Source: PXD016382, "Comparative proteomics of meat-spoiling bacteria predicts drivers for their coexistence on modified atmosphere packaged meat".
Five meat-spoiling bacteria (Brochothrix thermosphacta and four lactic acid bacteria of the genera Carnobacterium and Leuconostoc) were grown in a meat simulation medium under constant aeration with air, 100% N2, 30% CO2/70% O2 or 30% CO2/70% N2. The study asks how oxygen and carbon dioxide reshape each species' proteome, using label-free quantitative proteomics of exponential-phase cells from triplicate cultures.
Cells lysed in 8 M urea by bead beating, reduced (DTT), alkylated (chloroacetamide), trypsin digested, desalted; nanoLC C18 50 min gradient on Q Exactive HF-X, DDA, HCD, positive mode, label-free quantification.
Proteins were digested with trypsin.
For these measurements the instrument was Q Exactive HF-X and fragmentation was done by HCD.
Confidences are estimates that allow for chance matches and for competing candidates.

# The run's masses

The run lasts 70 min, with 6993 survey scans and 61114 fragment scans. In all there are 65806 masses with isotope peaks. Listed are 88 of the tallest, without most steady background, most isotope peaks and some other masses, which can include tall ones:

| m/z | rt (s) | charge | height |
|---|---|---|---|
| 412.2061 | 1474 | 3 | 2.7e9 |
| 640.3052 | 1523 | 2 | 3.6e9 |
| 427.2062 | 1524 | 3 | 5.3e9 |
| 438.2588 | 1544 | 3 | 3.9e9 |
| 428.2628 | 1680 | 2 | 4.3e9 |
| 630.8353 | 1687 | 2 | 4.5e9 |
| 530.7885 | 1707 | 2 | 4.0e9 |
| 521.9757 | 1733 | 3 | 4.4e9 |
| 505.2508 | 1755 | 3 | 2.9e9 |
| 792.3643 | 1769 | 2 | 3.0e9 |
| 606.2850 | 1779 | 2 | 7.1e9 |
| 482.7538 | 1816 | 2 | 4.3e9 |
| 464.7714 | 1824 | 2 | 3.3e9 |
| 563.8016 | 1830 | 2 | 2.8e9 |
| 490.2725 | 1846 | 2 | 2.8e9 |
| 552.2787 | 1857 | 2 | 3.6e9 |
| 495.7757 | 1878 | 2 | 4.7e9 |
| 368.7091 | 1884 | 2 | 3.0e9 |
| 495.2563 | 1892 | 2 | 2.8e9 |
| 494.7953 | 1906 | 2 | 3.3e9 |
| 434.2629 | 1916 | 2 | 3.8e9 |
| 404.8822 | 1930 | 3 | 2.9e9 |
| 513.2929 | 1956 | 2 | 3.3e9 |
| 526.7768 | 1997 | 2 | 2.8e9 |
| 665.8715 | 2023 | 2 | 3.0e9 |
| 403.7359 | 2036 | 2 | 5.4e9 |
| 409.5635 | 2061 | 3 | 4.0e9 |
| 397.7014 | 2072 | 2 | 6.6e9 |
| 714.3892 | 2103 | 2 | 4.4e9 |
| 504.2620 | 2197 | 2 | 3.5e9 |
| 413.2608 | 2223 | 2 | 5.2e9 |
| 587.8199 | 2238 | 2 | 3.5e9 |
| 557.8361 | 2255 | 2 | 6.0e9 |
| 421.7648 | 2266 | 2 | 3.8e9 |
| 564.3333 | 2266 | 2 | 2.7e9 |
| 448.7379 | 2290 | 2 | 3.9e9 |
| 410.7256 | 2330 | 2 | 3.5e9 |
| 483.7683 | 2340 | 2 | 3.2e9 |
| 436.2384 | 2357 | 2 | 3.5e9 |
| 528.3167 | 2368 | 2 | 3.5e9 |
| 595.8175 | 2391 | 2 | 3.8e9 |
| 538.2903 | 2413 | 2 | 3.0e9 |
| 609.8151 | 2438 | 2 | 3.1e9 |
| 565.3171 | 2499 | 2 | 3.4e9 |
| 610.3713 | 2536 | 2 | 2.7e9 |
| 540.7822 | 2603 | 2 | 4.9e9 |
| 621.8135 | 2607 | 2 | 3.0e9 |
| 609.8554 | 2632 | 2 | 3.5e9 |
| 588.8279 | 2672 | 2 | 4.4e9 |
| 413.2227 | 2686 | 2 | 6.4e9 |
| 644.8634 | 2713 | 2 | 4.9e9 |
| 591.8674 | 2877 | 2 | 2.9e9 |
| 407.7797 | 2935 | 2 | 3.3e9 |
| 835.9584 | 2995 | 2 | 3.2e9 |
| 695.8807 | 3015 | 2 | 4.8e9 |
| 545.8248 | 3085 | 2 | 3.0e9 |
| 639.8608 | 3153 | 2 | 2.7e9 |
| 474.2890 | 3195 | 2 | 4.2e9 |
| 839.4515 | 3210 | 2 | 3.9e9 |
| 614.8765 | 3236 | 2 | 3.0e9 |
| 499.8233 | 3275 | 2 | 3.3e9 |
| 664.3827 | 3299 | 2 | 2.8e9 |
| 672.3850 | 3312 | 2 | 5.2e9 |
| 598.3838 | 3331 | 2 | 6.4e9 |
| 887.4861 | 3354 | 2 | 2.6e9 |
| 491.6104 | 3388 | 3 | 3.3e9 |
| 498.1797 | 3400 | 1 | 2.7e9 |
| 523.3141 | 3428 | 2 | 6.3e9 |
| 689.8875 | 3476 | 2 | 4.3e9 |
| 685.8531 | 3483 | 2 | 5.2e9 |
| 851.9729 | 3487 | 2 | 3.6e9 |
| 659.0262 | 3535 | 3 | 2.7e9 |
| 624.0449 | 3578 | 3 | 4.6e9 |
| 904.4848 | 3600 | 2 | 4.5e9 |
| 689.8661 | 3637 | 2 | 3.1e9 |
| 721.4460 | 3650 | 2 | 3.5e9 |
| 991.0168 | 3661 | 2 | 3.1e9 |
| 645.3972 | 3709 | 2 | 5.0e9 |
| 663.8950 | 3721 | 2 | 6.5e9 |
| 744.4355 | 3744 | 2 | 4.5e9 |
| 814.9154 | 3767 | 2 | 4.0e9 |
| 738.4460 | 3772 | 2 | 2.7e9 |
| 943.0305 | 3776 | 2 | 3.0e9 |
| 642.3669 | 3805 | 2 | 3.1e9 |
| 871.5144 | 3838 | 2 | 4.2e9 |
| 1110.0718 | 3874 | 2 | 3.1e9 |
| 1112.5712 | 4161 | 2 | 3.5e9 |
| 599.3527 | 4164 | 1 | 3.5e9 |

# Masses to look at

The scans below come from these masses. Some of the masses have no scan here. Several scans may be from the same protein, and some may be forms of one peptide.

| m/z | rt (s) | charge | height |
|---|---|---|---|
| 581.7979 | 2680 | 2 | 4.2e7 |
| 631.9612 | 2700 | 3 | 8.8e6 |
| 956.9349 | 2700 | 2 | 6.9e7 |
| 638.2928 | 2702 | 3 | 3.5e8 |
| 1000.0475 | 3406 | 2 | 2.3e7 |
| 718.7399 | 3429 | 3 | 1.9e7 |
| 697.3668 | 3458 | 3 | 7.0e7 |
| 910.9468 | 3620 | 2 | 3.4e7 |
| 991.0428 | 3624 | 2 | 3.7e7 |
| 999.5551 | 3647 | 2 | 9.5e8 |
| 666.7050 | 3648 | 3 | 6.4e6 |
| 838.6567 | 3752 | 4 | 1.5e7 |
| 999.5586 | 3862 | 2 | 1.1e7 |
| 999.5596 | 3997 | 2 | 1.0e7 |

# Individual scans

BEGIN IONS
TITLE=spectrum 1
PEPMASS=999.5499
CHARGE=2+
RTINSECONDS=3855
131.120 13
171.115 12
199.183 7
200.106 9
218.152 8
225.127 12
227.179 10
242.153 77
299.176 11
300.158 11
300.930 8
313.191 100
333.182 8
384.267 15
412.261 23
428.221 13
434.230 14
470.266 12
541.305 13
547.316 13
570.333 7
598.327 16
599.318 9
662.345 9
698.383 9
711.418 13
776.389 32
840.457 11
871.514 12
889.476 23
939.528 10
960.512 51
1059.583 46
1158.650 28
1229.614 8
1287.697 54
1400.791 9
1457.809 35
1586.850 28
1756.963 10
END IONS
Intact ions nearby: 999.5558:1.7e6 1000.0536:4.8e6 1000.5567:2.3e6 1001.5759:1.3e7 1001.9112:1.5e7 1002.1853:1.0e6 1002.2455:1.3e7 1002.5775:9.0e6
Ions assigned:
- 171.115: int(AV)
- 200.106: int(QA)
- 218.152: y2
- 225.127: b2-NH3
- 242.153: b2
- 299.176: int(QAV)
- 300.158: int(AVE)
- 313.191: b3
- 333.182: y3
- 384.267: a4
- 412.261: b4
- 428.221: int(QAVE)
- 434.230: y4
- 541.305: b5
- 547.316: y5
- 570.333: a6
- 598.327: b6
- 662.345: y6
- 711.418: b7
- 776.389: y7
- 840.457: b8
- 889.476: y8
- 939.528: b9
- 960.512: y9
- 1059.583: y10
- 1158.650: y11
- 1287.697: y12
- 1400.791: y13
- 1457.809: y14
- 1586.850: y15
- 1756.963: y17
Suggested sequence: IQAVEGIEVVAINDLTDAK - highly likely, 90%
Protein: Glyceraldehyde-3-phosphate dehydrogenase (gap, A0A2R7ZY66)

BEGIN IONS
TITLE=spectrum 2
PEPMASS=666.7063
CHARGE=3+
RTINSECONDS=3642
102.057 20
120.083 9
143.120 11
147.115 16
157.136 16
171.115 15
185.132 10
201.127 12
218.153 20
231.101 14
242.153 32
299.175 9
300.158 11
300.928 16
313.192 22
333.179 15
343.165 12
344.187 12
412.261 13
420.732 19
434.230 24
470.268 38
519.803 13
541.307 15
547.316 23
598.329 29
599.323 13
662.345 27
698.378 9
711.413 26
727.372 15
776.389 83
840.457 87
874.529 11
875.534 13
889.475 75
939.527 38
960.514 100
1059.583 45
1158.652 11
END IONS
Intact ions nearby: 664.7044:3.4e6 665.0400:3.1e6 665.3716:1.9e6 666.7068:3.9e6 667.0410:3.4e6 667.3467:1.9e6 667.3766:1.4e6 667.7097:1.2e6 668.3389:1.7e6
The same neutral mass as scan 1, at another charge, but 4 min earlier. Recurring here: scan 1's y4, y5, y6, y7, y8, y9, y10 and y11.
Ions assigned:
- 102.057: E immonium
- 143.120: int(AV-CO)
- 147.115: y1
- 157.136: int(AI-CO)
- 171.115: int(AV)
- 185.132: int(AI)
- 201.127: y2-NH3
- 218.153: y2
- 242.153: b2
- 299.175: int(QAV)
- 300.158: int(AVE)
- 313.192: b3
- 333.179: y3
- 343.165: int(IND)
- 412.261: b4
- 434.230: y4
- 541.307: b5
- 547.316: y5
- 598.329: b6
- 662.345: y6
- 711.413: b7
- 776.389: y7
- 840.457: b8
- 889.475: y8
- 939.527: b9
- 960.514: y9
- 1059.583: y10
- 1158.652: y11
Suggested sequence: IQAVEGIEVVAINDLTDAK - almost certain, 99%
Protein: Glyceraldehyde-3-phosphate dehydrogenase (gap, A0A2R7ZY66)

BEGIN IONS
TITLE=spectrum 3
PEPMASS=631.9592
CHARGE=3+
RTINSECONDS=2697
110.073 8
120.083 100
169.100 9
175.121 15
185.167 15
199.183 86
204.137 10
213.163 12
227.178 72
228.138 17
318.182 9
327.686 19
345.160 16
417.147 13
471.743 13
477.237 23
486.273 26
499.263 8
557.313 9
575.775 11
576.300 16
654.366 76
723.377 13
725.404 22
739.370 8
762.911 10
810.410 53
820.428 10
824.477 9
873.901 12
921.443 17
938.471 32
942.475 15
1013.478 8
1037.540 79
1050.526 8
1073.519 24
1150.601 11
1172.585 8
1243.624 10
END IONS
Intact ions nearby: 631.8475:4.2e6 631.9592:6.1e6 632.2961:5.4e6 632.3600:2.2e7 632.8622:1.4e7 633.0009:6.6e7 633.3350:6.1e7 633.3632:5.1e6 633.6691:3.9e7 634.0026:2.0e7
Ions assigned:
- 110.073: H immonium
- 120.083: F immonium
- 204.137: y2
- 318.182: y3
- 417.147: b4
- 575.775: y10^2
- 739.370: y13^2
- 873.901: y16^2
- 1013.478: y9
Suggested sequence: FDGD(-h2o)VEVHDGYFNVNGK - less likely, 20%; FD(-h2o)GDVEVHDGYFNVNGK - less likely, 20%
Protein: Glyceraldehyde-3-phosphate dehydrogenase (gap, A0A2R7ZY66), if the peptide is right

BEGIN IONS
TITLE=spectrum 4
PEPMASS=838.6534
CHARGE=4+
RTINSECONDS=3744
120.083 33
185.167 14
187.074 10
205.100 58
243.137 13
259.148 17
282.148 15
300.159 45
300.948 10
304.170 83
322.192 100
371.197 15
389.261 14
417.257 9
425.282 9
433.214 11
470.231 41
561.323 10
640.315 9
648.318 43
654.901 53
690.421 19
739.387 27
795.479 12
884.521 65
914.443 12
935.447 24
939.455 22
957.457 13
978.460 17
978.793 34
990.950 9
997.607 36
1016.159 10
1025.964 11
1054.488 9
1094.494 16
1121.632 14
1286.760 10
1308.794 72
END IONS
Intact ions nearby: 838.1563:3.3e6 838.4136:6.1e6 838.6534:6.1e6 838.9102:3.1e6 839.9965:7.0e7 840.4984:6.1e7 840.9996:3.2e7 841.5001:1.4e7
Ions assigned:
- 120.083: F immonium
- 205.100: b2
- 282.148: int(EGL-H2O)
- 300.159: int(EGL)
- 304.170: b3
- 322.192: y2
- 470.231: y9^2
- 648.318: y6
- 939.455: y9
- 1025.964: y19^2
- 1054.488: y10
- 1094.494: y20^2
Suggested sequence: FGVVEGLM(ox)TTIHAYTGDQM(ox)TLDGPHPGGDFR - highly likely, 90%
Protein: a variant or close relative of Glyceraldehyde-3-phosphate dehydrogenase (gap, A0A2R7ZY66)

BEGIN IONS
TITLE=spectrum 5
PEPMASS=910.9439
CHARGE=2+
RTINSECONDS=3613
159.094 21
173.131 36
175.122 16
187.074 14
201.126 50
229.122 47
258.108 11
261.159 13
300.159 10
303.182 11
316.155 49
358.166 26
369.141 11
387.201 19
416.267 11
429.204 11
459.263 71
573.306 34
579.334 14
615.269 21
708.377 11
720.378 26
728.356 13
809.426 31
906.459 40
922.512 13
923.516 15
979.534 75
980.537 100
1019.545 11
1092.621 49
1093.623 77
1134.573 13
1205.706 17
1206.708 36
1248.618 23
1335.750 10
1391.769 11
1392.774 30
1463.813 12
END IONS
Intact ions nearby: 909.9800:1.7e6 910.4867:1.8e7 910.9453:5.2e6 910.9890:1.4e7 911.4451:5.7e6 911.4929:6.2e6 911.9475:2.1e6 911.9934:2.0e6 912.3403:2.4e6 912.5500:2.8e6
Ions assigned:
- 159.094: W immonium
- 173.131: a2
- 201.126: b2
- 261.159: y2
- 300.159: int(LDA)
- 316.155: b3
- 459.263: y4
- 573.306: y5
- 720.378: y6
- 906.459: y7
- 1019.545: y8
- 1134.573: y9
- 1248.618: y10
Suggested sequence: SLDAWNDIWFNPTNK - almost certain, 99%
Protein: Antibiotic biosynthesis monooxygenase (MX635_06040, A0AAW8R9D4)
Probably mixed in: VEEAGEILGLTEYLQR, charge 2, m/z 910.49; its peaks: y1 175.122, b2 229.122, y2 303.182, b3 358.166, y3 416.267, b4 429.204, y4 579.334, b6 615.269, y5 708.377, b7 728.356, y6 809.426, y7 922.512, y8 979.534, y9 1092.621, y10 1205.706, y12 1391.769

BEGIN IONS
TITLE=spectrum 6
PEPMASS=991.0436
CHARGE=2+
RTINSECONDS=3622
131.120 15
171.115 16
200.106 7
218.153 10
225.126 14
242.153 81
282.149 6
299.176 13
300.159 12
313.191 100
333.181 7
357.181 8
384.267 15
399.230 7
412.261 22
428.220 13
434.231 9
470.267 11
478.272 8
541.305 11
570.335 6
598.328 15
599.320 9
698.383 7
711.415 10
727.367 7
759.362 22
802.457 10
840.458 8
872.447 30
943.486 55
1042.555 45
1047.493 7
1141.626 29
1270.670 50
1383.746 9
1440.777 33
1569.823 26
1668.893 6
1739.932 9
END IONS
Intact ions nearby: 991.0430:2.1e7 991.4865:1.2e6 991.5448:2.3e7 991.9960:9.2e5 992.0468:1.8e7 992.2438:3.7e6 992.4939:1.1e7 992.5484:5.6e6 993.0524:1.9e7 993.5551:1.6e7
Compared with scan 1, this peptide measures about 17.01 Da lighter. The peaks in common include scan 1's b4, b5, b6, b7, b8, y2, y3 and y4. Shifted by that mass: scan 1's y7 to 759.362, y8 to 872.447, y9 to 943.486, y10 to 1042.555, y11 to 1141.626.
Ions assigned:
- 171.115: int(AV)
- 200.106: int(QA)
- 218.153: y2
- 225.126: b2-NH3
- 242.153: b2
- 282.149: int(AIN(-nh3))
- 299.176: int(QAV)
- 300.159: int(AVE)
- 313.191: b3
- 333.181: y3
- 357.181: int(AVEG)
- 384.267: a4
- 399.230: int(VEGI)
- 412.261: b4
- 428.220: int(QAVE)
- 434.231: y4
- 541.305: b5
- 570.335: a6
- 598.328: b6
- 711.415: b7
- 759.362: y7
- 840.458: b8
- 872.447: y8
- 943.486: y9
- 1042.555: y10
- 1141.626: y11
- 1270.670: y12
- 1383.746: y13
- 1440.777: y14
- 1569.823: y15
- 1668.893: y16
- 1739.932: y17
Suggested sequence: IQAVEGIEVVAIN(-nh3)DLTDAK - more likely than not, 70%
Protein: Glyceraldehyde-3-phosphate dehydrogenase (gap, A0A2R7ZY66), if the peptide is right

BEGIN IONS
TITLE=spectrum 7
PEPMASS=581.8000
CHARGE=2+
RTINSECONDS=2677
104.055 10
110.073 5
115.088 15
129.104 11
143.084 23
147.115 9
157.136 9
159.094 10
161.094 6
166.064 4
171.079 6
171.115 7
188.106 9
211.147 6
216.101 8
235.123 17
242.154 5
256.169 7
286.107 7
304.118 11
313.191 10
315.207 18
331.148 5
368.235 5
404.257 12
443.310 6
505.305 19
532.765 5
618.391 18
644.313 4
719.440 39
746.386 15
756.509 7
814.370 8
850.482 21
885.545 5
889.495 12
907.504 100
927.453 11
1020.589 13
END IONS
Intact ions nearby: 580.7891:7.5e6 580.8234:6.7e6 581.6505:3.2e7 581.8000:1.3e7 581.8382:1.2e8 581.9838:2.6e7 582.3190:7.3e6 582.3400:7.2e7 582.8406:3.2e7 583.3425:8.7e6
Ions assigned:
- 104.055: M immonium
- 147.115: y1
- 161.094: a2
- 171.079: b2-H2O
- 286.107: b3-H2O
- 304.118: b3
- 746.386: y6
Suggested sequence: TSDLPELMEK - highly likely, 90%
Protein: Antibiotic biosynthesis monooxygenase (MX635_06040, A0AAW8R9D4)

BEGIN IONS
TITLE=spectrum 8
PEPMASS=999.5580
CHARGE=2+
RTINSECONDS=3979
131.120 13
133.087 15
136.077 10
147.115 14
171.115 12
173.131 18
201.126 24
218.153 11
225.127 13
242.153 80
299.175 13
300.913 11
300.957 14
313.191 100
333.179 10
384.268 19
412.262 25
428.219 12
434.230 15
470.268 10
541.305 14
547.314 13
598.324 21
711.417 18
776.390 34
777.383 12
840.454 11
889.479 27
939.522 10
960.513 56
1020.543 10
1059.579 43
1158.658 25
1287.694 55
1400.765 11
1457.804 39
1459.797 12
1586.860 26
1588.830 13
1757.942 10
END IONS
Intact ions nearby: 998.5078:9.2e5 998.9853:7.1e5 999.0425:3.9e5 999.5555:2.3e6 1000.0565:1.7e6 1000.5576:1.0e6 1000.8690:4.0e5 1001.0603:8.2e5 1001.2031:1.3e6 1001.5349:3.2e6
Same neutral mass as scan 2, at another charge, but 6 min later. Shared peaks include scan 2's y3, y4, y5, y7, y8, y9, y10 and y11.
Ions assigned:
- 147.115: y1
- 171.115: int(AV)
- 201.126: y2-NH3
- 218.153: y2
- 225.127: b2-NH3
- 242.153: b2
- 299.175: int(QAV)
- 313.191: b3
- 333.179: y3
- 384.268: a4
- 412.262: b4
- 428.219: int(QAVE)
- 434.230: y4
- 541.305: b5
- 547.314: y5
- 598.324: b6
- 711.417: b7
- 776.390: y7
- 840.454: b8
- 889.479: y8
- 939.522: b9
- 960.513: y9
- 1059.579: y10
- 1158.658: y11
- 1287.694: y12
- 1400.765: y13
- 1457.804: y14
- 1586.860: y15
Suggested sequence: IQAVEGIEVVAINDLTDAK - almost certain, 99%
Protein: Glyceraldehyde-3-phosphate dehydrogenase (gap, A0A2R7ZY66)

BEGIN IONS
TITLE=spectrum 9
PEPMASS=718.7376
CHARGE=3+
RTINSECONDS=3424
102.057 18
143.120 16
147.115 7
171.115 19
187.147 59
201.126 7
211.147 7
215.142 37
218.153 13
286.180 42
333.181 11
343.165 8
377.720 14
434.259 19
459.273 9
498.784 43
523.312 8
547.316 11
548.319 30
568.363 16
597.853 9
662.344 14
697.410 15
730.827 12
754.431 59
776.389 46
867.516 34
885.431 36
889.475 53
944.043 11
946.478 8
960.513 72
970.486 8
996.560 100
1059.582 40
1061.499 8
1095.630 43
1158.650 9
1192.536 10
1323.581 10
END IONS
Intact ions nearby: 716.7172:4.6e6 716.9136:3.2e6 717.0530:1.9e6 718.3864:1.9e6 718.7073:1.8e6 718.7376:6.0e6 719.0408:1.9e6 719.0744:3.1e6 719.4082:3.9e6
Relative to scan 8, this peptide measures about 156.09 Da heavier. Shared peaks include scan 8's y2, y3, y5, y7, y8, y9, y10 and y11. Shifted by that mass: that scan's b4 to 568.363 (b5 here), b5 to 697.410 (b6 here), b6 to 754.431 (b7 here), b7 to 867.516 (b8 here), b8 to 996.560 (b9 here).
Ions assigned:
- 102.057: E immonium
- 143.120: int(AV-CO)
- 147.115: y1
- 171.115: int(AV)
- 201.126: y2-NH3
- 218.153: y2
- 333.181: y3
- 343.165: int(IND)
- 377.720: b7^2
- 434.259: b8^2
- 498.784: b9^2
- 547.316: y5
- 548.319: b10^2
- 568.363: b5
- 597.853: b11^2
- 662.344: y6
- 697.410: b6
- 754.431: b7
- 776.389: y7
- 867.516: b8
- 889.475: y8
- 960.513: y9
- 996.560: b9
- 1059.582: y10
- 1095.630: b10
- 1158.650: y11
Suggested sequence: RIQAVEGIEVVAINDLTDAK - almost certain, 99%
Protein: Glyceraldehyde-3-phosphate dehydrogenase (gap, A0A2R7ZY66)
Probably mixed in: TLAVPIVHMMDTAAEDGNIR, charge 3, m/z 718.70; its peaks: b2 215.142, b3 286.180, y4 459.273, y9 946.478, y10 1061.499, y11 1192.536, y12 1323.581

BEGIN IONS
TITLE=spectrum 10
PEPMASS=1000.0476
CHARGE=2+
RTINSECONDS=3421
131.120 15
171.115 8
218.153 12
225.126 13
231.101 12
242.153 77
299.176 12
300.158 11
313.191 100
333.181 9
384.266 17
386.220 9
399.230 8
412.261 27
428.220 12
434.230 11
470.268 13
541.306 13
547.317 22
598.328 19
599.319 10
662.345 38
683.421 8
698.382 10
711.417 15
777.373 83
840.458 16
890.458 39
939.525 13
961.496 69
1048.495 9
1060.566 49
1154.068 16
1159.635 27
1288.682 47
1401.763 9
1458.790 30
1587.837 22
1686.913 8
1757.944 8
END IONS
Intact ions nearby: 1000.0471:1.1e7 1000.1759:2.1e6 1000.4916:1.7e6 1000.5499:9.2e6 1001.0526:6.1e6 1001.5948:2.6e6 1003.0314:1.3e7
Relative to scan 8, the neutral mass is about 0.98 Da heavier. The peaks in common include that scan's b6, b7, b8, b9, y2, y3, y4 and y5. Shifted by that mass: that scan's y7 to 777.373, y8 to 890.458, y9 to 961.496, y10 to 1060.566, y11 to 1159.635.
Ions assigned:
- 171.115: int(AV)
- 218.153: y2
- 225.126: b2-NH3
- 242.153: b2
- 299.176: int(QAV)
- 300.158: int(AVE)
- 313.191: b3
- 333.181: y3
- 384.266: a4
- 399.230: int(VEGI)
- 412.261: b4
- 428.220: int(QAVE)
- 434.230: y4
- 541.306: b5
- 547.317: y5
- 598.328: b6
- 662.345: y6
- 683.421: a7
- 711.417: b7
- 777.373: y7
- 840.458: b8
- 890.458: y8
- 939.525: b9
- 961.496: y9
- 1060.566: y10
- 1159.635: y11
- 1288.682: y12
- 1401.763: y13
- 1458.790: y14
- 1587.837: y15
- 1686.913: y16
- 1757.944: y17
Suggested sequence: IQAVEGIEVVAIN(deam)DLTDAK - almost certain, 99%
Protein: Glyceraldehyde-3-phosphate dehydrogenase (gap, A0A2R7ZY66)

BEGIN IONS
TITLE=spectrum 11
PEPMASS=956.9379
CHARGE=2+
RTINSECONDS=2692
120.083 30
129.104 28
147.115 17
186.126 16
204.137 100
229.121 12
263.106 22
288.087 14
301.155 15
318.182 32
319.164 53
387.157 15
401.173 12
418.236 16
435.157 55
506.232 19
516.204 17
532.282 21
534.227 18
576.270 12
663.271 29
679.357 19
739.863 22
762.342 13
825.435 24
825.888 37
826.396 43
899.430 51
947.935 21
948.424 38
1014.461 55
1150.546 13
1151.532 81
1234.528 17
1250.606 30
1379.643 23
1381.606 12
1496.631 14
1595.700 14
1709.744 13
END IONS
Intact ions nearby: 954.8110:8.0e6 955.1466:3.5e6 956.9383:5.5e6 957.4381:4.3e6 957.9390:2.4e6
Ions assigned:
- 120.083: F immonium
- 129.104: y1-H2O
- 147.115: y1
- 186.126: y2-H2O
- 204.137: y2
- 229.121: int(VE)
- 263.106: b2
- 288.087: int(DGD)
- 301.155: y3-H2O
- 319.164: y3
- 387.157: int(DGDV)
- 401.173: int(GDVE)
- 418.236: y4
- 435.157: b4
- 506.232: a5
- 532.282: y5
- 534.227: b5
- 576.270: y10^2
- 663.271: b6
- 679.357: y6
- 739.863: y13^2
- 762.342: b7
- 825.888: y15^2
- 826.396: y15^2+i
- 899.430: y8
- 947.935: p-H2O^2
- 948.424: p-NH3^2
- 1014.461: y9
- 1151.532: y10
- 1234.528: b11
- 1250.606: y11
- 1379.643: y12
- 1709.744: b15
Suggested sequence: FDGDVEVHDGYFNVN(deam)GK - highly likely, 95%
Protein: Glyceraldehyde-3-phosphate dehydrogenase (gap, A0A2R7ZY66)

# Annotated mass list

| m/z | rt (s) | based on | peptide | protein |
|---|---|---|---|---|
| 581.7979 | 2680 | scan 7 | TSDLPELMEK | Antibiotic biosynthesis monooxygenase (A0AAW8R9D4) |
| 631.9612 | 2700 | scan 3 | FDGD(-h2o)VEVHDGYFNVNGK (only a guess) | gap, if the peptide is right |
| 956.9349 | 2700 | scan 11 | FDGDVEVHDGYFNVN(deam)GK | gap |
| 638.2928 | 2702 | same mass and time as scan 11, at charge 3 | FDGDVEVHDGYFNVN(deam)GK | gap |
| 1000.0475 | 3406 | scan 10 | IQAVEGIEVVAIN(deam)DLTDAK | gap |
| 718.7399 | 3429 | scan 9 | RIQAVEGIEVVAINDLTDAK | gap |
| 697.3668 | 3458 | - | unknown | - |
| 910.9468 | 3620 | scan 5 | SLDAWNDIWFNPTNK | Antibiotic biosynthesis monooxygenase (A0AAW8R9D4) |
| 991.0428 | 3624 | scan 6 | IQAVEGIEVVAIN(-nh3)DLTDAK (uncertain) | gap, if the peptide is right |
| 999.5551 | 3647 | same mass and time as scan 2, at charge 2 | IQAVEGIEVVAINDLTDAK | gap |
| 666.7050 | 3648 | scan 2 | IQAVEGIEVVAINDLTDAK | gap |
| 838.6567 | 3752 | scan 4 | FGVVEGLM(ox)TTIHAYTGDQM(ox)TLDGPHPGGDFR | a variant or close relative of gap |
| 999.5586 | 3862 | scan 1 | IQAVEGIEVVAINDLTDAK | gap |
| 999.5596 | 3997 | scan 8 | IQAVEGIEVVAINDLTDAK | gap |

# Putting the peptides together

- Scans 1, 2, 4, 8, 9, 10 and 11: 4 peptides of Glyceraldehyde-3-phosphate dehydrogenase (gap, A0A2R7ZY66) or of its close relatives. Scans 3 and 6 may belong here too.
- Scans 5 and 7: 2 peptides of Antibiotic biosynthesis monooxygenase (MX635_06040, A0AAW8R9D4). These scans cover residues 12-21 and 73-87 of its 103 residues.